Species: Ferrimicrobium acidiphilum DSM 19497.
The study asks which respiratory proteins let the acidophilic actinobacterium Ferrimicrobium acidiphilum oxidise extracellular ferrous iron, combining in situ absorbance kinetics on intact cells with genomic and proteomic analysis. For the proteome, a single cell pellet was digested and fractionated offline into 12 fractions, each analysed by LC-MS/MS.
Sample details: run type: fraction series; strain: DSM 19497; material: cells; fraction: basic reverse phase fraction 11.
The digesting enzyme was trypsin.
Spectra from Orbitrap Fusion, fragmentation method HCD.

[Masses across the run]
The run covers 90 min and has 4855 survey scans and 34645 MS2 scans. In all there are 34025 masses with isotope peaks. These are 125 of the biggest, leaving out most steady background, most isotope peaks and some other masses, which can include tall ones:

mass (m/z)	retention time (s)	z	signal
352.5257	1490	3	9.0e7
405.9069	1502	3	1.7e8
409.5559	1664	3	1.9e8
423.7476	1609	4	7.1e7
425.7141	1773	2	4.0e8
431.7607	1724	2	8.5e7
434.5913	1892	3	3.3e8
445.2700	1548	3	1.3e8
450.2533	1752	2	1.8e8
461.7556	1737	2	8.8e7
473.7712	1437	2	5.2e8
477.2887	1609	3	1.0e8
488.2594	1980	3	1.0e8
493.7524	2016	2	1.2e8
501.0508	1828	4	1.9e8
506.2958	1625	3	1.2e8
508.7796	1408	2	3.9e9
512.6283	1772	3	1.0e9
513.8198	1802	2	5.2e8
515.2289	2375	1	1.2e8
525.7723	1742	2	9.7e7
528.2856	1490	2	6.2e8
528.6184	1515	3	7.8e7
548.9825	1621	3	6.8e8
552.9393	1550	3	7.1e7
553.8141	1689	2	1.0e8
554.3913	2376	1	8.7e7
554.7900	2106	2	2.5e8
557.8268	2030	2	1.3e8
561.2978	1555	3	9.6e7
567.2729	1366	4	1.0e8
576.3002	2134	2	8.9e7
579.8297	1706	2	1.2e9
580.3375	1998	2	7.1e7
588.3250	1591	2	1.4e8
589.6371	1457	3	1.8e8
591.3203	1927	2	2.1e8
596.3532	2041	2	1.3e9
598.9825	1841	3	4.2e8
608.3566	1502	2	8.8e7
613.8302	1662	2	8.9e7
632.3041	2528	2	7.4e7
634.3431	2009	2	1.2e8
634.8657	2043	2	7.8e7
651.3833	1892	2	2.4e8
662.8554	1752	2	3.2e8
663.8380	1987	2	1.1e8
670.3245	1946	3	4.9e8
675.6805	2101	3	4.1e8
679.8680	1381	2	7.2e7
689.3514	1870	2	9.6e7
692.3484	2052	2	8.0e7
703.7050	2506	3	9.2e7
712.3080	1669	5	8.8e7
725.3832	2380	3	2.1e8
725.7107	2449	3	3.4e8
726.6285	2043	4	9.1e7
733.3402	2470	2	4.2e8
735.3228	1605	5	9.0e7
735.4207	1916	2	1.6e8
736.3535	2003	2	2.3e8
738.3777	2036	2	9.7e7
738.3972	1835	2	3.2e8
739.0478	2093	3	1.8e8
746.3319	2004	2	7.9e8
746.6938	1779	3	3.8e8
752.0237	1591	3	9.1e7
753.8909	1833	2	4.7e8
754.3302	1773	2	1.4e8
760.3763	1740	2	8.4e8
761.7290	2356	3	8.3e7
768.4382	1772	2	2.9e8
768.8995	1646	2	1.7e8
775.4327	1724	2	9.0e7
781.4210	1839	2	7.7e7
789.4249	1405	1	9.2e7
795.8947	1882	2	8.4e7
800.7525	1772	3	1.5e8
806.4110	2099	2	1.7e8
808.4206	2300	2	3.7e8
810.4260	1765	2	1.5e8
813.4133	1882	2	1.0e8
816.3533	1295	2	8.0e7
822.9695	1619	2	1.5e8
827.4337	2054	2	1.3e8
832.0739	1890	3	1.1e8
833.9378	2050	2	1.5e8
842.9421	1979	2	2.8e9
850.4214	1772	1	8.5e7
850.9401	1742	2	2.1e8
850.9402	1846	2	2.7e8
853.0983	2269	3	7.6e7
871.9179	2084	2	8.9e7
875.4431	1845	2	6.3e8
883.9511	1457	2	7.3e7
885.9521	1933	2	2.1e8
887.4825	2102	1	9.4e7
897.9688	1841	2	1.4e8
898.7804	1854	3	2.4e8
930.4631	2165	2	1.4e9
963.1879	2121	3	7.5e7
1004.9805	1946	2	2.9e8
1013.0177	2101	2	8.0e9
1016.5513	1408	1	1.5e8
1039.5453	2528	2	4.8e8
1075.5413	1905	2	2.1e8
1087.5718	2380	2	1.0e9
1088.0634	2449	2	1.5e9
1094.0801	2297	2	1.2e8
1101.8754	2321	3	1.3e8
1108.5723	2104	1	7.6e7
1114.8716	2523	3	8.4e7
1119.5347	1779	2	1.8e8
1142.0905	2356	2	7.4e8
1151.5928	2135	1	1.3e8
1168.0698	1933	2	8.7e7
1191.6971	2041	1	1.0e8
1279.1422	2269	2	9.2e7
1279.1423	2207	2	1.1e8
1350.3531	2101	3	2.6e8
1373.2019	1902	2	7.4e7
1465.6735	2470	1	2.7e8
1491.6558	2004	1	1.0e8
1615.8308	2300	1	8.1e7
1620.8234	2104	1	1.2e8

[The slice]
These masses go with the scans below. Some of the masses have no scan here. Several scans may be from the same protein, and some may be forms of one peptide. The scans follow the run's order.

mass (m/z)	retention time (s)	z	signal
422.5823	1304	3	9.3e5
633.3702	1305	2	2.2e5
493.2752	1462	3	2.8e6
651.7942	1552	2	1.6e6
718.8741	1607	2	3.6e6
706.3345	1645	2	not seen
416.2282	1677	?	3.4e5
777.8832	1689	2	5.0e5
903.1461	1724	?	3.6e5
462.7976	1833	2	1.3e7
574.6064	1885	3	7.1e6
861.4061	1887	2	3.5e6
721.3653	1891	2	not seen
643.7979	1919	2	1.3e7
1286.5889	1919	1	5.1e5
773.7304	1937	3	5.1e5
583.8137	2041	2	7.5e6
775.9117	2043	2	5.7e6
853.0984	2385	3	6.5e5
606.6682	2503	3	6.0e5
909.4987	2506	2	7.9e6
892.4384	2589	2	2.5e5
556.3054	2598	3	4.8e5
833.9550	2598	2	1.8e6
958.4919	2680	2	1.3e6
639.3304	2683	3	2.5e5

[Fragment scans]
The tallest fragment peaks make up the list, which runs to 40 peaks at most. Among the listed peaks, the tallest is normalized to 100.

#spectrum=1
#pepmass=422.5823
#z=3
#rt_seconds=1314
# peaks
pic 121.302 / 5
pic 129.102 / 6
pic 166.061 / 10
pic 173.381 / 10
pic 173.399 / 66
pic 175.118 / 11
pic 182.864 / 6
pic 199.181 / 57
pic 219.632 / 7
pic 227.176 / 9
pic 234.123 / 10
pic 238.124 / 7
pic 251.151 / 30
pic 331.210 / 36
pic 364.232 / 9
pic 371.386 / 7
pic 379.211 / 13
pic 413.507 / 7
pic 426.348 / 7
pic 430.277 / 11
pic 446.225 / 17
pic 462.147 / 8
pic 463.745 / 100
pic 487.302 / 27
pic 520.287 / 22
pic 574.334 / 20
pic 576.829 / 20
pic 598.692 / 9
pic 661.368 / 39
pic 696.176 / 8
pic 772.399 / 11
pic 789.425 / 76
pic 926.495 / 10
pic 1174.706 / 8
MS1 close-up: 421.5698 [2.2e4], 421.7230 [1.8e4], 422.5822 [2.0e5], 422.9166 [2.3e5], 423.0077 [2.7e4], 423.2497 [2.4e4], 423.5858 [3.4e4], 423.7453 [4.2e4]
ID: LLIHQSSGVGVR
Probability: 0.99
Identified fragments: 463.745 [y9++], 789.425 [y8], 199.181 [a2], 661.368 [y7], 331.210 [y3], 251.151 [IH internal], 487.302 [y5], 520.287 [y10++], 576.829 [y11++], 574.334 [y6], 379.211 [IHQ internal], 772.399 [y8-NH3], 175.118 [y1], 430.277 [y4], 926.495 [y9], 227.176 [b2]

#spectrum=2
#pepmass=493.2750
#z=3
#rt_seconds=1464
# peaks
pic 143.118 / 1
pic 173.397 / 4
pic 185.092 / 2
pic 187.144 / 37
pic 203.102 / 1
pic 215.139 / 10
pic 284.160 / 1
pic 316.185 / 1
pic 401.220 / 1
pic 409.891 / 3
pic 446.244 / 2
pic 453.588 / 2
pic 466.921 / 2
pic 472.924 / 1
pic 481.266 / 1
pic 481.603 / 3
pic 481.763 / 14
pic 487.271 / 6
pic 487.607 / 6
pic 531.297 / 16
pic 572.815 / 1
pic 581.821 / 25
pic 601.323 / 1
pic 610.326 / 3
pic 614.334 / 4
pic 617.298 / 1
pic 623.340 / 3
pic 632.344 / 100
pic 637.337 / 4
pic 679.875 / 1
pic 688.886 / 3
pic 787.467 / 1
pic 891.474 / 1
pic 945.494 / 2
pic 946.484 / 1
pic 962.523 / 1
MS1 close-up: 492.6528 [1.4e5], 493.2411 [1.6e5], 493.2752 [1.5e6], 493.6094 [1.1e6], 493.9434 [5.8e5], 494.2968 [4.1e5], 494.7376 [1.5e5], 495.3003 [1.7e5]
ID: TLTTVANSYVRPR
Probability: 0.99
Identified fragments: 632.344 [y11++], 187.144 [a2], 581.821 [y10++], 531.297 [y9++], 481.763 [y8++], 215.139 [b2], 487.607 [prec-H2O+++ isotope], 487.271 [prec-H2O+++], 623.340 [y11-H2O++], 688.886 [y12++], 945.494 [y8-NH3], 446.244 [y7++], 185.092 [TT-H2O internal], 679.875 [y12-H2O++], 203.102 [TT internal], 572.815 [y10-H2O++], 962.523 [y8], 891.474 [y7], 316.185 [b3]

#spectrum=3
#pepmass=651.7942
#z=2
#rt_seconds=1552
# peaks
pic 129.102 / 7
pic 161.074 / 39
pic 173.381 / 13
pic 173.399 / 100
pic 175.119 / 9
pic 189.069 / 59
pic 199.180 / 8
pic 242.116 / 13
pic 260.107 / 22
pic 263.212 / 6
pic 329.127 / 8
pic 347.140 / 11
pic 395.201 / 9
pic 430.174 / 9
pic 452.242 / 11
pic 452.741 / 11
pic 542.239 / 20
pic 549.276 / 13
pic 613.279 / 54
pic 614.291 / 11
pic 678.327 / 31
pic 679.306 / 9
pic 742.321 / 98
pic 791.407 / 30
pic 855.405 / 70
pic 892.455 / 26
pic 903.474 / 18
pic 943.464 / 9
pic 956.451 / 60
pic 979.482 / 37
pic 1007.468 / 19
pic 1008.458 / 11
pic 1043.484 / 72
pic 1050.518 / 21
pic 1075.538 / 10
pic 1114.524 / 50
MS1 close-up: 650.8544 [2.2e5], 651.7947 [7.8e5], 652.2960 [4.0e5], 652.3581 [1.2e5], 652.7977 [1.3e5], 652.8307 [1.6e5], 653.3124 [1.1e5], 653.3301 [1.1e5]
ID: GMASTLEAM(+15.99)GYR
Probability: 0.99
Identified fragments: 742.321 [y6], 1043.484 [y9], 855.405 [y7], 956.451 [y8], 189.069 [b2], 613.279 [y5], 1114.524 [y10], 161.074 [a2], 979.482 [y9-CH4SO], 791.407 [y7-CH4SO], 892.455 [y8-CH4SO], 260.107 [b3], 1050.518 [y10-CH4SO], 542.239 [y4], 549.276 [y5-CH4SO], 347.140 [b4], 395.201 [y3], 430.174 [b5-H2O], 175.119 [y1], 329.127 [b4-H2O]

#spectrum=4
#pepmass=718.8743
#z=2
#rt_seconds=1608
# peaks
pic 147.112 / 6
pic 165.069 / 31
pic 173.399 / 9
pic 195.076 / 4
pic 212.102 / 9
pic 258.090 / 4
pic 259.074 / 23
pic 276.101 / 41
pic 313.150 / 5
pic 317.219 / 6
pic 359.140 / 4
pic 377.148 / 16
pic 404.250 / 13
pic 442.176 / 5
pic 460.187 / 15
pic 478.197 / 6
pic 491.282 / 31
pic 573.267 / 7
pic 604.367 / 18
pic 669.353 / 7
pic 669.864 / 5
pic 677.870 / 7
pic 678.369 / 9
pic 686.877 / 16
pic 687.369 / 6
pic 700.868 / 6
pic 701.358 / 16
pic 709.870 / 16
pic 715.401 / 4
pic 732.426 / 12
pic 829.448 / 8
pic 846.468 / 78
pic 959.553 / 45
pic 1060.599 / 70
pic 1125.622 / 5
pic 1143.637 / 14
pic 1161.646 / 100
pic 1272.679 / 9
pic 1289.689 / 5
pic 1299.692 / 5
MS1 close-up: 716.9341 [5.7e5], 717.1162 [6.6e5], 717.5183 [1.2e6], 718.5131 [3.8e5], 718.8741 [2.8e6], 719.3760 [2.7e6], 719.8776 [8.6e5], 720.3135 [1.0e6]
ID: M(+15.99)QTTINQLSSGLK
Probability: 0.99
Identified fragments: 1161.646 [y11], 846.468 [y8], 1060.599 [y10], 959.553 [y9], 276.101 [b2], 491.282 [y5], 259.074 [b2-NH3], 604.367 [y6], 686.877 [prec-CH4SO++], 377.148 [b3], 709.870 [prec-H2O++], 460.187 [b4-H2O], 1143.637 [y11-H2O], 404.250 [y4], 732.426 [y7], 1272.679 [y12-NH3], 212.102 [b2-CH4SO], 829.448 [y8-NH3], 573.267 [b5-H2O], 478.197 [b4], 317.219 [y3], 147.112 [y1], 313.150 [b3-CH4SO], 715.401 [y7-NH3], 359.140 [b3-H2O], 258.090 [b2-H2O]

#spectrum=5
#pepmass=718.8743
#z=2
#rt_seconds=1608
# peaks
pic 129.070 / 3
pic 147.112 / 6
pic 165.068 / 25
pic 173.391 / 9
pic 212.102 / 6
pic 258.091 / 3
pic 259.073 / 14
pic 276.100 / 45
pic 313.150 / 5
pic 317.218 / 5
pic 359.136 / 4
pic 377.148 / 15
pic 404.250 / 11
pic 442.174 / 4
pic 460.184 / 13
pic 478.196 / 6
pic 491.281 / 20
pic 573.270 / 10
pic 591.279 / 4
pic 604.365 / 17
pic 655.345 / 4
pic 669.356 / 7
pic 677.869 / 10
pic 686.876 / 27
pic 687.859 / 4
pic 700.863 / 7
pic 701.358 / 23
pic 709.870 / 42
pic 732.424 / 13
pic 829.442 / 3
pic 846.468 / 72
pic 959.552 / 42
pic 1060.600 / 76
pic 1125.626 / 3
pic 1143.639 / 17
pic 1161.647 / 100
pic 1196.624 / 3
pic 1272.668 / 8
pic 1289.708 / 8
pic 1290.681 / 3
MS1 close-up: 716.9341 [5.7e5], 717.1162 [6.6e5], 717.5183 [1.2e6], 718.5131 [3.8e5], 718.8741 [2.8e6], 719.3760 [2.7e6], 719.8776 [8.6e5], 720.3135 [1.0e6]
Same precursor as scan 4 and at about the same time. Shared peaks include scan 4's y4, y5, y6, y7, y8, y9, y10 and y11.
ID: M(+15.99)QTTINQLSSGLK
Probability: 0.99
Identified fragments: 1161.647 [y11], 1060.600 [y10], 846.468 [y8], 276.100 [b2], 709.870 [prec-H2O++], 959.552 [y9], 686.876 [prec-CH4SO++], 491.281 [y5], 1143.639 [y11-H2O], 604.365 [y6], 377.148 [b3], 259.073 [b2-NH3], 460.184 [b4-H2O], 732.424 [y7], 404.250 [y4], 573.270 [b5-H2O], 1289.708 [y12], 1272.668 [y12-NH3], 212.102 [b2-CH4SO], 147.112 [y1], 478.196 [b4], 313.150 [b3-CH4SO], 317.218 [y3], 359.136 [b3-H2O], 591.279 [b5], 258.091 [b2-H2O], 829.442 [y8-NH3]

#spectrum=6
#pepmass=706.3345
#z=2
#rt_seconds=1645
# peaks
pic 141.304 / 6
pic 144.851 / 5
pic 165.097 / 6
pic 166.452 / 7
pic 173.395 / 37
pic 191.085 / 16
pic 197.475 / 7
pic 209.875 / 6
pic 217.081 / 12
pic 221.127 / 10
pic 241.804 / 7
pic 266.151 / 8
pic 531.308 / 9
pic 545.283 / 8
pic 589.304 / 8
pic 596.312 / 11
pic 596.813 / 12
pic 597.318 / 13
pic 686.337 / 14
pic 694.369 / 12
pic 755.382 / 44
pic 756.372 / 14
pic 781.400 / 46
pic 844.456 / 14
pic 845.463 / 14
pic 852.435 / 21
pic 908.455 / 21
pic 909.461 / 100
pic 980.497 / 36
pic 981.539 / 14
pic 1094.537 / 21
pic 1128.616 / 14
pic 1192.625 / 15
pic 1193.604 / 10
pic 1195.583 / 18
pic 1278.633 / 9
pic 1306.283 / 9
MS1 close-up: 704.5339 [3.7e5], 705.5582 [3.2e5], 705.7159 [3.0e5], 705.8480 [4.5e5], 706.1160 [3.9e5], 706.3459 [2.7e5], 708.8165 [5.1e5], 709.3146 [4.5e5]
ID: SETNAGASYAWVR
Probability: 0.99
Identified fragments: 909.461 [y8], 781.400 [y6], 980.497 [y9], 852.435 [y7], 1094.537 [y10], 1195.583 [y11], 694.369 [y5], 217.081 [b2], 531.308 [y4]

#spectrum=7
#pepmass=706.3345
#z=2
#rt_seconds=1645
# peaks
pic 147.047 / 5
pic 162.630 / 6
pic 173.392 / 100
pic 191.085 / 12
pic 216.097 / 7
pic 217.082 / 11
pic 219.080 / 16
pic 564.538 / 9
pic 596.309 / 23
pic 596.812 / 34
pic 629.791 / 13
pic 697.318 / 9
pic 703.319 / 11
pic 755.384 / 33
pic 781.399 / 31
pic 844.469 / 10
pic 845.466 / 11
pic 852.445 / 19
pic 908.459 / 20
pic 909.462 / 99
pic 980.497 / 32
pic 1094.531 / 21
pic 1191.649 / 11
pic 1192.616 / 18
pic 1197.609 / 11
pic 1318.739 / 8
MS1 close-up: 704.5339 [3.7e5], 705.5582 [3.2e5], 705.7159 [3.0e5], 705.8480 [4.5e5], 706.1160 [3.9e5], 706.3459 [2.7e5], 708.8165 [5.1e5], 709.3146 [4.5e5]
Same precursor as scan 6 and at about the same time. Recurring here: scan 6's b2, y6, y7, y8, y9 and y10.
ID: SETNAGASYAWVR
Probability: 0.99
Identified fragments: 909.462 [y8], 980.497 [y9], 781.399 [y6], 1094.531 [y10], 852.445 [y7], 217.082 [b2], 697.318 [prec-H2O++], 216.097 [GAS internal]

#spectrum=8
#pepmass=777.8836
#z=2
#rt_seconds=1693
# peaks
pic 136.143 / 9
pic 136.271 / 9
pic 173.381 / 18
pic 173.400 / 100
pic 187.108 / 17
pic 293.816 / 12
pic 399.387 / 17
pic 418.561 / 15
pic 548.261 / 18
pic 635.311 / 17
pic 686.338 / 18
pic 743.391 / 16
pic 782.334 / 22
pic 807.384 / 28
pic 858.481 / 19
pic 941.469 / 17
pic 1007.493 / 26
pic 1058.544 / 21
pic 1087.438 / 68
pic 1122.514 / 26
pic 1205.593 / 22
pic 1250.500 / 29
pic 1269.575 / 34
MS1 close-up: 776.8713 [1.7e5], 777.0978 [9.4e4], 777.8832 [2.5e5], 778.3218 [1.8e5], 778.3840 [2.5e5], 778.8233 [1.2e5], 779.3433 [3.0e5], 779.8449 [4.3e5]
ID: SVVFN(+0.98)SINM(+15.99)TQAAR
Probability: 0.90
Identified fragments: 1269.575 [y11], 807.384 [y7], 1122.514 [y10], 1007.493 [y9], 1205.593 [y11-CH4SO], 548.261 [b5], 635.311 [b6], 187.108 [b2]

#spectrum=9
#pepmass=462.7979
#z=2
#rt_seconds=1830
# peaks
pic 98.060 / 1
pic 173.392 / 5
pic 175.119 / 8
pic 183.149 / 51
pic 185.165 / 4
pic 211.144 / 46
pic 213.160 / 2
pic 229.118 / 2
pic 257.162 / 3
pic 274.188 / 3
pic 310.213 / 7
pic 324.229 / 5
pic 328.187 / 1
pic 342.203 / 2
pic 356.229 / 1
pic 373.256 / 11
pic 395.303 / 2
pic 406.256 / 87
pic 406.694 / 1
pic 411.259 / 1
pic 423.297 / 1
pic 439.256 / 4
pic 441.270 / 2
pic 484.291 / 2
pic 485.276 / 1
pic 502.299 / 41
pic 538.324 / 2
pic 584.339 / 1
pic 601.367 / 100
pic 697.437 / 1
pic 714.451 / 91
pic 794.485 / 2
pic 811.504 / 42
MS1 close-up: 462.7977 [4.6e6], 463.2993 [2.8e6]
ID: LPLVEVVR
Probability: 0.99
Identified fragments: 601.367 [y5], 714.451 [y6], 406.256 [y7++], 183.149 [a2], 211.144 [b2], 811.504 [y7], 502.299 [y4], 373.256 [y3], 175.119 [y1], 310.213 [PLV internal], 324.229 [b3], 185.165 [LV-CO internal], 439.256 [PLVE internal], 274.188 [y2], 257.162 [y2-NH3], 342.203 [LVE internal], 229.118 [VE internal], 213.160 [LV internal], 484.291 [y4-H2O], 395.303 [a4], 538.324 [PLVEV internal], 794.485 [y7-NH3], 441.270 [LVEV internal], 485.276 [y4-NH3], 328.187 [VEV internal], 356.229 [y3-NH3], 584.339 [y5-NH3], 423.297 [b4]

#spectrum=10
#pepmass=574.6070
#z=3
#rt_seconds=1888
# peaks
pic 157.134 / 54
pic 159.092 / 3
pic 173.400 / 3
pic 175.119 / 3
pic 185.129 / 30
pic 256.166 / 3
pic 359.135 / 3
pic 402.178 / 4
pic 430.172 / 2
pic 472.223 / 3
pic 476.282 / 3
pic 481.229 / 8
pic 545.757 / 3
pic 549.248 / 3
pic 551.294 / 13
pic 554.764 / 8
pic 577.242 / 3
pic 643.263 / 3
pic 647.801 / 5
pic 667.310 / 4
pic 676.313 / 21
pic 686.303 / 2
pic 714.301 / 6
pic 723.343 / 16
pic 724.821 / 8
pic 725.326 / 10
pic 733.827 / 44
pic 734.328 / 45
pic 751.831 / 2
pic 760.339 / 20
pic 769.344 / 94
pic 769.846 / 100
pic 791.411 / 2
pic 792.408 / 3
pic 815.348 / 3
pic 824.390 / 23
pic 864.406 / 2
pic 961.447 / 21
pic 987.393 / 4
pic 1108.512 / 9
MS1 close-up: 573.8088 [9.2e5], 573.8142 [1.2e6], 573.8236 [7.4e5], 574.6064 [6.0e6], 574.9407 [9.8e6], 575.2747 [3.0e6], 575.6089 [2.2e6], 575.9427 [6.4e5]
ID: ALAN(+0.98)GWFHTGDGGVYR
Probability: 0.99
Identified fragments: 769.846 [y14++ isotope], 769.344 [y14++], 157.134 [a2], 734.328 [y13++ isotope], 733.827 [y13++], 185.129 [b2], 824.390 [y8], 961.447 [y9], 676.313 [y12++], 760.339 [y14-H2O++], 723.343 [y7], 551.294 [y5], 725.326 [y13-H2O++ isotope], 1108.512 [y10], 481.229 [y9++], 724.821 [y13-H2O++], 554.764 [y10++], 647.801 [y11++], 667.310 [y12-H2O++], 359.135 [N(+0.98)GW internal], 159.092 [immonium W], 472.223 [y9-H2O++], 256.166 [b3], 545.757 [y10-H2O++], 175.119 [y1], 430.172 [AN(+0.98)GW internal]

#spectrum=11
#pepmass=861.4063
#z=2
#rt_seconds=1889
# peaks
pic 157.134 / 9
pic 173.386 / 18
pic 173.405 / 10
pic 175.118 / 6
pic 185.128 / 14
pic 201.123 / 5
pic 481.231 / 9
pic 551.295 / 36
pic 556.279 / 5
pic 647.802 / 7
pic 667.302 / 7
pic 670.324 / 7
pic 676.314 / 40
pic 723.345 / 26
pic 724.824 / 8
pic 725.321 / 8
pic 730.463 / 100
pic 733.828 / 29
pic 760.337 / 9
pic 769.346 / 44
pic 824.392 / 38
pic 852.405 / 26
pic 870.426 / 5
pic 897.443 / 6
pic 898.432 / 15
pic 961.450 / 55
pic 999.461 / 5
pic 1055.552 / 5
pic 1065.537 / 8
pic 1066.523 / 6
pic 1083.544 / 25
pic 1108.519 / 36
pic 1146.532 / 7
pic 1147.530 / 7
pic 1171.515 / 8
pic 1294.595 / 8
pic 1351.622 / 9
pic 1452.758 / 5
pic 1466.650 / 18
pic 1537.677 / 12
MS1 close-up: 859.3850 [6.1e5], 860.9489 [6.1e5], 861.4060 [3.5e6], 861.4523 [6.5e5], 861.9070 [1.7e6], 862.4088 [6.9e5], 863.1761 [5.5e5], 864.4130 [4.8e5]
The same neutral mass as scan 10, at another charge and at about the same time. Shared peaks include that scan's y8, y9, y9++, y10, y11++, y12++, y13++ and y14++.
ID: ALAN(+0.98)GWFHTGDGGVYR
Probability: 0.99
Identified fragments: 961.450 [y9], 769.346 [y14++], 676.314 [y12++], 824.392 [y8], 551.295 [y5], 1108.519 [y10], 733.828 [y13++], 852.405 [prec-H2O++], 723.345 [y7], 1466.650 [y13], 898.432 [b8], 185.128 [b2], 1537.677 [y14], 157.134 [a2], 760.337 [y14-H2O++], 1351.622 [y12], 481.231 [y9++], 1171.515 [b11], 1294.595 [y11], 725.321 [y13-NH3++], 724.824 [y13-H2O++], 667.302 [y12-H2O++], 647.802 [y11++], 175.118 [y1], 870.426 [a8], 999.461 [b9]

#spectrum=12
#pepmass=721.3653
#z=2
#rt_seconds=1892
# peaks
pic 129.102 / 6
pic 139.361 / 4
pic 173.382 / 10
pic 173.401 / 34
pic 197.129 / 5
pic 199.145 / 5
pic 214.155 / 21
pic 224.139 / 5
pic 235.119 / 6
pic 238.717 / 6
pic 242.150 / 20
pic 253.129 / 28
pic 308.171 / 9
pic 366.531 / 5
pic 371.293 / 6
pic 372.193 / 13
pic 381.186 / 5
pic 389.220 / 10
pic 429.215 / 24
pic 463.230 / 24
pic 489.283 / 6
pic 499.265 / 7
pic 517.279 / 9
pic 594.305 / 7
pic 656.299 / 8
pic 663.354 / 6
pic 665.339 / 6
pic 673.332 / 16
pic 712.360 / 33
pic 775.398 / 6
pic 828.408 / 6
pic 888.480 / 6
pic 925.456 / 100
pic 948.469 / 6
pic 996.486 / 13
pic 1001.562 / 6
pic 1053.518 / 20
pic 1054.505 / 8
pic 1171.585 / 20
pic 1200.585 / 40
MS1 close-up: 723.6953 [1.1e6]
ID: QLFGAPYANVQPH
Probability: 0.99
Identified fragments: 925.456 [y8], 1200.585 [y11], 712.360 [prec-H2O++], 253.129 [y2], 463.230 [y8++], 429.215 [b4-NH3], 214.155 [a2], 1171.585 [b11-H2O], 242.150 [b2], 1053.518 [y10], 673.332 [PYANVQ internal], 372.193 [b3-NH3], 996.486 [y9], 389.220 [b3], 517.279 [b5], 594.305 [y5], 499.265 [b5-H2O], 828.408 [y7], 489.283 [a5], 235.119 [y2-H2O], 665.339 [y6], 381.186 [y3], 224.139 [b2-H2O]

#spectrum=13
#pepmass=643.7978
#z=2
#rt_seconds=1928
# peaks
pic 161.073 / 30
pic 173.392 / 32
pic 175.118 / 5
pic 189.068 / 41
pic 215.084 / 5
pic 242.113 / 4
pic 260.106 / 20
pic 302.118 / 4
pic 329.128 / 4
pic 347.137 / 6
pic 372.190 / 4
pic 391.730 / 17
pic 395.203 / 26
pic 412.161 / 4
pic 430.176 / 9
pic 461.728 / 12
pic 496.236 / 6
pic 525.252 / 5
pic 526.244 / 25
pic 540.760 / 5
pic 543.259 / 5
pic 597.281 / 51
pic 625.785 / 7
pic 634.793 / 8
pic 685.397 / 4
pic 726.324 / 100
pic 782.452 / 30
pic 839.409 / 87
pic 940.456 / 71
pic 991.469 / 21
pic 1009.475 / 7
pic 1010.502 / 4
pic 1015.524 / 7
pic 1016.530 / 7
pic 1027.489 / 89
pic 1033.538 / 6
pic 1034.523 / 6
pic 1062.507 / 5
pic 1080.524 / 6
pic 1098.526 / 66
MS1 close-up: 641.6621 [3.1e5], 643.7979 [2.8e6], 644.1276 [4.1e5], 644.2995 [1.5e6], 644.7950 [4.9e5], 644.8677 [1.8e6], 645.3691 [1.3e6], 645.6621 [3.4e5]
Against scan 3, this peptide measures about 15.99 Da lighter. Recurring here: scan 3's b2, b3, b4, y1 and y3. Shifted by that mass: that scan's y4 to 526.244, y5 to 597.281, y6 to 726.324, y7 to 839.409, y8 to 940.456.
ID: GMASTLEAMGYR
Probability: 0.99
Identified fragments: 726.324 [y6], 1027.489 [y9], 839.409 [y7], 940.456 [y8], 1098.526 [y10], 597.281 [y5], 189.068 [b2], 161.073 [a2], 395.203 [y3], 526.244 [y4], 260.106 [b3], 461.728 [y8-H2O++], 430.176 [b5-H2O], 634.793 [prec-H2O++], 1009.475 [y9-H2O], 347.137 [b4], 1080.524 [y10-H2O], 543.259 [b6-H2O], 175.118 [y1], 540.760 [y10-H2O++], 329.128 [b4-H2O]

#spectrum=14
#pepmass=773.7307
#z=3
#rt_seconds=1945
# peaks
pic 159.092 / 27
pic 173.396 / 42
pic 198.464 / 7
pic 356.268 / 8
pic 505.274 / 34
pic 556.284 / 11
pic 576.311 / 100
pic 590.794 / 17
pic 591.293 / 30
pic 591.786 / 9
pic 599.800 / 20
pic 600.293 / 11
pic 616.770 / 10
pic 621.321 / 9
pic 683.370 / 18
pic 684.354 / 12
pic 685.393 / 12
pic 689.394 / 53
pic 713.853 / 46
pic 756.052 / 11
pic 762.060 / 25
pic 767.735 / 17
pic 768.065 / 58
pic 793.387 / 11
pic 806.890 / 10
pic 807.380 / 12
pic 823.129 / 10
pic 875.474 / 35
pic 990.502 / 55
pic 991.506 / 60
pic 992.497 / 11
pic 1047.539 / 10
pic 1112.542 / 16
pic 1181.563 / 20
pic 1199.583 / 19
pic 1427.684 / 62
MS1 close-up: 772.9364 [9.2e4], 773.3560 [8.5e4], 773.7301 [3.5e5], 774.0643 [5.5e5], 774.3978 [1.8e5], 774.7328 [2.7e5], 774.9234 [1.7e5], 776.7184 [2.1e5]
ID: QPLPQHPTTESIDWLATTGAR
Probability: 0.90
Identified fragments: 576.311 [y6], 1427.684 [b13-NH3], 991.506 [y9 isotope], 990.502 [y9], 689.394 [y7], 713.853 [b13-H2O++], 875.474 [y8], 505.274 [y5], 159.092 [immonium W], 599.800 [b11-H2O++], 683.370 [b6-H2O], 1112.542 [b10-NH3], 684.354 [b6-NH3], 807.380 [b14-NH3++], 556.284 [b10-H2O++], 600.293 [b11-NH3++], 1047.539 [y19++], 806.890 [b14-H2O++]

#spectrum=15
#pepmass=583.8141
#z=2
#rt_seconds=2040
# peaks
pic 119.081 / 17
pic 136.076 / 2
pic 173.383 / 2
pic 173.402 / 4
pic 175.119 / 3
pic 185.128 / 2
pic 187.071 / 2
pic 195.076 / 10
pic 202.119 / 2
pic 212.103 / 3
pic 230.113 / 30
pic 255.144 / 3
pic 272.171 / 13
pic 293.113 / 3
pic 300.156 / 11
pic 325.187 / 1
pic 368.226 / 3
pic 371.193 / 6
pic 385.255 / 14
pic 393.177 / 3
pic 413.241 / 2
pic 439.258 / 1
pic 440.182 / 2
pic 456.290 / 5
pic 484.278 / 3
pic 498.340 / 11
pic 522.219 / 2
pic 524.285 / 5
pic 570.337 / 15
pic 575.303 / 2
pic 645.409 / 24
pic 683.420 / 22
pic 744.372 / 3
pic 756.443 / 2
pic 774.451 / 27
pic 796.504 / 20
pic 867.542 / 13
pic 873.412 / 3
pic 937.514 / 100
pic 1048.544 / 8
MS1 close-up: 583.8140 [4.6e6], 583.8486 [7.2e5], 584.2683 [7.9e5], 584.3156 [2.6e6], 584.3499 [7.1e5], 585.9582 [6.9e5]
ID: TQYEFLLPR
Probability: 0.99
Identified fragments: 937.514 [y7], 230.113 [b2], 774.451 [y6], 645.409 [y5], 385.255 [y3], 272.171 [y2], 498.340 [y4], 1048.544 [y8-NH3], 524.285 [y8-H2O++], 293.113 [YE internal], 393.177 [b3], 212.103 [b2-H2O], 368.226 [y3-NH3], 255.144 [y2-NH3], 175.119 [y1], 202.119 [a2], 440.182 [YEF internal], 756.443 [y6-H2O], 136.076 [immonium Y], 575.303 [prec-NH3++], 522.219 [b4]
Probably co-isolated: ADLALLNAPLR/2 at m/z 583.85, with 187.071 [b2], 300.156 [b3], 371.193 [b4], 456.290 [y4], 484.278 [b5], 570.337 [y5], 683.420 [y6], 796.504 [y7], 867.542 [y8]

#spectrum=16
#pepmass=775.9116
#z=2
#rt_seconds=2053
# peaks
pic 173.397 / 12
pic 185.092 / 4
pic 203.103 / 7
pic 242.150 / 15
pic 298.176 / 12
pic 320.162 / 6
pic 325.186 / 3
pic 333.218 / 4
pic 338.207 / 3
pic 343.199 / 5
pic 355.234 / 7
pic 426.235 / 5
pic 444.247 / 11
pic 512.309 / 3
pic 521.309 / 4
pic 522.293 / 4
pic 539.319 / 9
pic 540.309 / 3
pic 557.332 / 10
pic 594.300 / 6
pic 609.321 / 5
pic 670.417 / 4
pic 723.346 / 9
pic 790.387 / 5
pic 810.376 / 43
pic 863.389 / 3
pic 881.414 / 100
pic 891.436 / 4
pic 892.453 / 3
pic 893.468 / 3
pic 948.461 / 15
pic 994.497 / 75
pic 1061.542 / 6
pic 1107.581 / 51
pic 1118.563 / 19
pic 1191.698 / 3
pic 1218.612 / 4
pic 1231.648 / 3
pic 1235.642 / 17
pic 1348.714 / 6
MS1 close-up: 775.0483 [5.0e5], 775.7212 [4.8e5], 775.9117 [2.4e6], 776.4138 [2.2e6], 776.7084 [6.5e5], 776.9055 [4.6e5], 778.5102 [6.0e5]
ID: TTLQLIASENFASR
Probability: 0.99
Identified fragments: 881.414 [y8], 994.497 [y9], 1107.581 [y10], 810.376 [y7], 1235.642 [y11], 242.150 [LQ internal], 298.176 [b3-H2O], 444.247 [b4], 557.332 [b5], 723.346 [y6], 539.319 [b5-H2O], 203.103 [b2], 355.234 [LQL internal], 594.300 [y5], 1348.714 [y12], 609.321 [y11-H2O++], 426.235 [b4-H2O], 343.199 [TLQ internal], 185.092 [b2-H2O], 1218.612 [y11-NH3], 670.417 [b6], 325.186 [TLQ-H2O internal], 540.309 [b5-NH3]

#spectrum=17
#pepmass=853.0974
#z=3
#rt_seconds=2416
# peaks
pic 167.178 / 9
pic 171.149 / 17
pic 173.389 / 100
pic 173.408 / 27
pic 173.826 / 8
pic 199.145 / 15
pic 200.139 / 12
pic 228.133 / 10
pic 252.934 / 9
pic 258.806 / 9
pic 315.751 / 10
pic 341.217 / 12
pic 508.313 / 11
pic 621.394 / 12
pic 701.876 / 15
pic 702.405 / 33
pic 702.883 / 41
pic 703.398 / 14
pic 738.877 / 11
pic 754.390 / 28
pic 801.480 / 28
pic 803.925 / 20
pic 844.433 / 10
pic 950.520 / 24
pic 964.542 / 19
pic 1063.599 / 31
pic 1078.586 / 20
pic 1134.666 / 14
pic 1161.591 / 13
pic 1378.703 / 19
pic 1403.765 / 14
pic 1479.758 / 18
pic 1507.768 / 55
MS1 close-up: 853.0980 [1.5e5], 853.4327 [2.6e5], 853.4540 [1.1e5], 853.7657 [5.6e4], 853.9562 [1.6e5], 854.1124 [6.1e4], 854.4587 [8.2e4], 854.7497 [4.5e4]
ID: no confident match

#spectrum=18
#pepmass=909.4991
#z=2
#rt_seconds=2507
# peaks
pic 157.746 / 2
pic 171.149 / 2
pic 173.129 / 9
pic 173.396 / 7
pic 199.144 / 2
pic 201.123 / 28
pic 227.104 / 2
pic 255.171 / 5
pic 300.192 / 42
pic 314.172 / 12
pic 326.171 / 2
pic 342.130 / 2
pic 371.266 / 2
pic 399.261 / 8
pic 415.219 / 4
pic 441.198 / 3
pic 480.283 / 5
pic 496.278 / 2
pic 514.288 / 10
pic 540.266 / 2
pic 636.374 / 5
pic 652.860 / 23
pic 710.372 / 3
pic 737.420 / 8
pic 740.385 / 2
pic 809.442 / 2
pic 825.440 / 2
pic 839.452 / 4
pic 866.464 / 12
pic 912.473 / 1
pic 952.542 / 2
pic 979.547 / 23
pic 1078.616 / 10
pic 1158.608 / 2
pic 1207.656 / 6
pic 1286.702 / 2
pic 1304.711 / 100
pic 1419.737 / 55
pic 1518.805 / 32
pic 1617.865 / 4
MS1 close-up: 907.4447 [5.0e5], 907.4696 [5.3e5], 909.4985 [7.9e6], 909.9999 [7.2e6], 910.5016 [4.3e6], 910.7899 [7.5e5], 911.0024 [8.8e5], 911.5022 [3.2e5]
ID: SLVVDPEVLETGVSFVK
Probability: 0.99
Identified fragments: 1304.711 [y12], 1419.737 [y13], 300.192 [b3], 1518.805 [y14], 201.123 [b2], 652.860 [y12++], 979.547 [y9], 866.464 [y8], 314.172 [VVD internal], 514.288 [b5], 1078.616 [y10], 173.129 [a2], 399.261 [b4], 737.420 [y7], 1207.656 [y11], 480.283 [y4], 636.374 [y6], 1617.865 [y15], 839.452 [b8], 710.372 [y13++], 441.198 [VDPE internal], 809.442 [y15++], 227.104 [PE internal], 371.266 [a4], 326.171 [PEV internal], 1286.702 [y12-H2O], 740.385 [b7], 171.149 [VV-CO internal], 496.278 [b5-H2O], 199.144 [VV internal], 342.130 [DPE internal], 952.542 [b9]

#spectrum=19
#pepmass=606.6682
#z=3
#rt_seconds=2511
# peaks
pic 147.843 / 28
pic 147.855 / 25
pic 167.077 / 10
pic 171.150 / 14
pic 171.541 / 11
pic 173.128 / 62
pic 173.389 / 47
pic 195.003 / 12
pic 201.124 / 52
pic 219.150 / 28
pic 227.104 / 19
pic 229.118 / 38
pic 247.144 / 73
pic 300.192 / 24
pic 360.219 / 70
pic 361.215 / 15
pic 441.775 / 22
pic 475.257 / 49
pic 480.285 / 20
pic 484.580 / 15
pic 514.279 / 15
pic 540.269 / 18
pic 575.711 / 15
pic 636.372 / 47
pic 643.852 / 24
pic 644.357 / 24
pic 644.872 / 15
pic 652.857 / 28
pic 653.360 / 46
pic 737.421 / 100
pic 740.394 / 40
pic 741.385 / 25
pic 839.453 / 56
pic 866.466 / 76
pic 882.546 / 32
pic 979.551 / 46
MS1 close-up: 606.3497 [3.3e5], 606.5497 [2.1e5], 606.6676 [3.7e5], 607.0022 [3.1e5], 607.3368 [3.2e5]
Same neutral mass as scan 18, in a different charge state and at about the same time. The peaks in common include that scan's b7, b8, y4, y6, y7, y8, y9 and y12++.
ID: SLVVDPEVLETGVSFVK
Probability: 0.99
Identified fragments: 737.421 [y7], 866.466 [y8], 247.144 [FV internal], 173.128 [a2], 839.453 [b8], 201.124 [b2], 636.372 [y6], 979.551 [y9], 740.394 [b7], 229.118 [EV internal], 219.150 [FV-CO internal], 652.857 [y12++], 644.357 [y12-NH3++], 643.852 [y12-H2O++], 300.192 [b3], 480.285 [y4], 227.104 [PE internal]

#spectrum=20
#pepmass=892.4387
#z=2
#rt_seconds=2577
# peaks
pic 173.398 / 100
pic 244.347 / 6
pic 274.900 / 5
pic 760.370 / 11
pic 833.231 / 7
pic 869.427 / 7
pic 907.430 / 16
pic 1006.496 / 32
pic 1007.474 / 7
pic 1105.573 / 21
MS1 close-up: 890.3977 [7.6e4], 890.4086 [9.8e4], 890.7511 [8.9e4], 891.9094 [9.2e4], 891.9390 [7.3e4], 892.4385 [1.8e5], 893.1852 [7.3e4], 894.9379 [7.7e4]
ID: GVFDM(+15.99)LVVFDDANAVR
Probability: 0.90
Identified fragments: 1006.496 [y9], 1105.573 [y10], 907.430 [y8], 760.370 [y7]

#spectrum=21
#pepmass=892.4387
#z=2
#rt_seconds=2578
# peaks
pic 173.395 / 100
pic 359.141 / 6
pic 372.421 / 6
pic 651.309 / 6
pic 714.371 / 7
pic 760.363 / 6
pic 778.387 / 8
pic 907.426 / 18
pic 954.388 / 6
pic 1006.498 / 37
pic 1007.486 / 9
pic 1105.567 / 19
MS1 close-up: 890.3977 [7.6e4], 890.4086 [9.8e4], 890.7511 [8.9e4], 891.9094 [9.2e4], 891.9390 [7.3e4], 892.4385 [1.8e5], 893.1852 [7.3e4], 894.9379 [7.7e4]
The same precursor as scan 20 and at about the same time. Shared peaks include scan 20's y7, y8, y9 and y10.
ID: GVFDM(+15.99)LVVFDDANAVR
Probability: 0.90
Identified fragments: 1006.498 [y9], 1105.567 [y10], 907.426 [y8], 778.387 [b7], 760.363 [y7]

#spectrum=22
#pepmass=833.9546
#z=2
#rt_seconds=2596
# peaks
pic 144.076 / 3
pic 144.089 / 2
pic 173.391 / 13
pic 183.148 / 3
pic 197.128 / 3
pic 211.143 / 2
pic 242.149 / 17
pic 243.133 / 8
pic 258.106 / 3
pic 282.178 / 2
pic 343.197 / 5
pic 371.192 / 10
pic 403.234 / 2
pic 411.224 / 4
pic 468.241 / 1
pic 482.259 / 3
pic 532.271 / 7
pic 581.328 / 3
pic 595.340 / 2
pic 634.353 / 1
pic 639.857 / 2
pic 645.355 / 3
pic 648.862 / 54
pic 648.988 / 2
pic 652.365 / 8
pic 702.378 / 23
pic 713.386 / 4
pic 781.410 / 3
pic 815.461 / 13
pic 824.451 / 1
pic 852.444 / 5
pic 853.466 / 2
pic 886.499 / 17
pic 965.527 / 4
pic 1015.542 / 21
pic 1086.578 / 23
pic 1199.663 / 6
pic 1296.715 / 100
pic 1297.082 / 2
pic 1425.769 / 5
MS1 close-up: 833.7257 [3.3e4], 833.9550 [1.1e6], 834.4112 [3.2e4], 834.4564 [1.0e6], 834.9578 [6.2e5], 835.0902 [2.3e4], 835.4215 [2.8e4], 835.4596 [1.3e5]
ID: GALEPLAEALGIEVER
Probability: 0.99
Identified fragments: 1296.715 [y12], 648.862 [y12++], 1086.578 [y10], 702.378 [y6], 1015.542 [y9], 242.149 [b3], 886.499 [y8], 815.461 [y7], 371.192 [b4], 243.133 [LE internal], 652.365 [b7], 532.271 [y4], 1199.663 [y11], 343.197 [a4], 852.444 [b9], 1425.769 [y13], 411.224 [ALEP internal], 965.527 [b10], 713.386 [y13++], 781.410 [b8], 645.355 [y5], 581.328 [b6], 482.259 [PLAEA internal], 183.148 [PL-CO internal], 403.234 [y3], 595.340 [PLAEAL internal], 282.178 [PLA internal], 211.143 [PL internal], 639.857 [y12-H2O++], 634.353 [b7-H2O], 468.241 [b5], 824.451 [a9]

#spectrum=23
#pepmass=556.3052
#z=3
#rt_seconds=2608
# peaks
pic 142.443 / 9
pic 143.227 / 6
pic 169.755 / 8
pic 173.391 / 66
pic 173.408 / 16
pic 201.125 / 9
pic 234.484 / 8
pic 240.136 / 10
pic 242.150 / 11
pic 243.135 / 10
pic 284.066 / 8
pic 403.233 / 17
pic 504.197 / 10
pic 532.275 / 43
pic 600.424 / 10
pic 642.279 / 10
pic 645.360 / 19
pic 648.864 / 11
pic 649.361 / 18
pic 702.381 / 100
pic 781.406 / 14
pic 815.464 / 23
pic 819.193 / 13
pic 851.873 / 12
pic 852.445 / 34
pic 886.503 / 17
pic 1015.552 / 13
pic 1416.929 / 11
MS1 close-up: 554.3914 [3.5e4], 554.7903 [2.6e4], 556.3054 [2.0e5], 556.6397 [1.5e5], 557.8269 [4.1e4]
The same neutral mass as scan 22, in a different charge state and at about the same time. Shared peaks include scan 22's y3, y4, y5, y6, y7, y8, y9 and y12++.
ID: GALEPLAEALGIEVER
Probability: 0.99
Identified fragments: 702.381 [y6], 532.275 [y4], 852.445 [b9], 815.464 [y7], 645.360 [y5], 886.503 [y8], 403.233 [y3], 781.406 [b8], 1015.552 [y9], 242.150 [b3], 648.864 [y12++], 243.135 [LE internal]

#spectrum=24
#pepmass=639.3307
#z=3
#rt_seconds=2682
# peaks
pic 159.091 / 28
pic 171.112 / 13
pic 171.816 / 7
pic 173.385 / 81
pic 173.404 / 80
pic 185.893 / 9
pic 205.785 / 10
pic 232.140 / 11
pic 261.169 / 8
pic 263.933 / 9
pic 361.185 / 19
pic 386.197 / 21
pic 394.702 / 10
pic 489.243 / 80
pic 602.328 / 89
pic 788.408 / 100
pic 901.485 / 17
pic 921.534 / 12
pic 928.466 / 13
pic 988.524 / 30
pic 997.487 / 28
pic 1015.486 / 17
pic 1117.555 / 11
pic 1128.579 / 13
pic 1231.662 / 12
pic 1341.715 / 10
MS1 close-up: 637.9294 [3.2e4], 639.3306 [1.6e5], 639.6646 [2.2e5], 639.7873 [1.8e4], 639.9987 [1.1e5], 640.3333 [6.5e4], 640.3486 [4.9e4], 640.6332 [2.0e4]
ID: AVGDLTELESLWIQEGR
Probability: 0.99
Identified fragments: 788.408 [y6], 602.328 [y5], 489.243 [y4], 988.524 [y8], 159.091 [immonium W], 997.487 [b10-H2O], 386.197 [y6-NH3++], 361.185 [y3], 1015.486 [b10], 901.485 [y7], 928.466 [b9], 1128.579 [b11], 171.112 [b2], 1117.555 [y9], 232.140 [y2], 394.702 [y6++]

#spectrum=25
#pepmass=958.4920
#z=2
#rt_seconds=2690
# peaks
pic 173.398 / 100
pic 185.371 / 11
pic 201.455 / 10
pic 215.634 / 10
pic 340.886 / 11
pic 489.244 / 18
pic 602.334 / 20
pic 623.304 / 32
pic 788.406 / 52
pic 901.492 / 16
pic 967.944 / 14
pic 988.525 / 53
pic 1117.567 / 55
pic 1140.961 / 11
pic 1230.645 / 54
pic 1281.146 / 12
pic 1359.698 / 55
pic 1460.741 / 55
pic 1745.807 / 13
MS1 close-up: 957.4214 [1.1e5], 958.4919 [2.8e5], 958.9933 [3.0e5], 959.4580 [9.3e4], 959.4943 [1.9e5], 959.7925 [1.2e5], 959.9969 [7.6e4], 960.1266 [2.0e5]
Same neutral mass as scan 24, at another charge and at about the same time. The peaks in common include that scan's y4, y5, y6, y7, y8 and y9.
ID: AVGDLTELESLWIQEGR
Probability: 0.99
Identified fragments: 1117.567 [y9], 1359.698 [y11], 1460.741 [y12], 1230.645 [y10], 988.525 [y8], 788.406 [y6], 602.334 [y5], 489.244 [y4], 901.492 [y7]

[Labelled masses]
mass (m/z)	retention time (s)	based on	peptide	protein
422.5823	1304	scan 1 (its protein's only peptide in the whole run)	LLIHQSSGVGVR	Hydrolase (A0A0D8FV39) (rests on one peptide)
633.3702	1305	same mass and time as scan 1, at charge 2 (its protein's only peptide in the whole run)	LLIHQSSGVGVR	Hydrolase (A0A0D8FV39) (rests on one peptide)
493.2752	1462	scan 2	TLTTVANSYVRPR	apc3
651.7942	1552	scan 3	GMASTLEAM(+15.99)GYR	Long-chain-fatty-acid--CoA ligase (A0A0D8FYC7)
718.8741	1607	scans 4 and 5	M(+15.99)QTTINQLSSGLK	hag
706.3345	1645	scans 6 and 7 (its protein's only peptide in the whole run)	SETNAGASYAWVR	puuP4 (rests on one peptide)
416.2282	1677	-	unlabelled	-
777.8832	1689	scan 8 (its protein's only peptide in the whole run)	SVVFN(+0.98)SINM(+15.99)TQAAR	ybhR (rests on one peptide)
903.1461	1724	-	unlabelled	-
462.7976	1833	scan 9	LPLVEVVR	fadB22
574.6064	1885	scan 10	ALAN(+0.98)GWFHTGDGGVYR	Long-chain-fatty-acid--CoA ligase (A0A0D8FYC7)
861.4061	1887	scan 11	ALAN(+0.98)GWFHTGDGGVYR	Long-chain-fatty-acid--CoA ligase (A0A0D8FYC7)
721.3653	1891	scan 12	QLFGAPYANVQPH	glyA
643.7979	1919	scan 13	GMASTLEAMGYR	Long-chain-fatty-acid--CoA ligase (A0A0D8FYC7)
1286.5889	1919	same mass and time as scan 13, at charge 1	GMASTLEAMGYR	Long-chain-fatty-acid--CoA ligase (A0A0D8FYC7)
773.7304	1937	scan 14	QPLPQHPTTESIDWLATTGAR	tkt3
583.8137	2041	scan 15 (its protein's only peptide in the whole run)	TQYEFLLPR	Tail assembly chaperone (A0A0D8FY62) (rests on one peptide)
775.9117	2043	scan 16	TTLQLIASENFASR	glyA
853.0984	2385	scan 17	unlabelled	-
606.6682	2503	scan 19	SLVVDPEVLETGVSFVK	fadB22
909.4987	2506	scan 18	SLVVDPEVLETGVSFVK	fadB22
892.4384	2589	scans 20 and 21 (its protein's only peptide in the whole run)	GVFDM(+15.99)LVVFDDANAVR	yddE (rests on one peptide)
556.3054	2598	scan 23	GALEPLAEALGIEVER	apc3
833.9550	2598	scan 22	GALEPLAEALGIEVER	apc3
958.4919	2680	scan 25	AVGDLTELESLWIQEGR	tkt3
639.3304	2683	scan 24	AVGDLTELESLWIQEGR	tkt3

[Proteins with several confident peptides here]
- Scans 2, 22 and 23: 2 peptides of Acetophenone carboxylase gamma subunit (apc3, A0A0D8FV97). These scans cover residues 206-218 and 398-413 of its 683 residues.
- Scans 3, 10, 11 and 13: 2 peptides of Long-chain-fatty-acid--CoA ligase (FEAC_01680, A0A0D8FYC7). These scans cover residues 48-59 and 381-396 of its 515 residues.
- Scans 9, 18 and 19: 2 peptides of 3-hydroxybutyryl-CoA dehydrogenase (fadB22, A0A0D8FUY7). These scans cover residues 163-187 of its 298 residues.
- Scans 12 and 16: 2 peptides of Serine hydroxymethyltransferase (glyA, A0A0D8FYN4). These scans cover residues 27-40 and 83-95 of its 426 residues.
- Scans 14, 24 and 25: 2 peptides of Transketolase (tkt3, A0A0D8FUT9). These scans cover residues 502-522 and 934-950 of its 959 residues.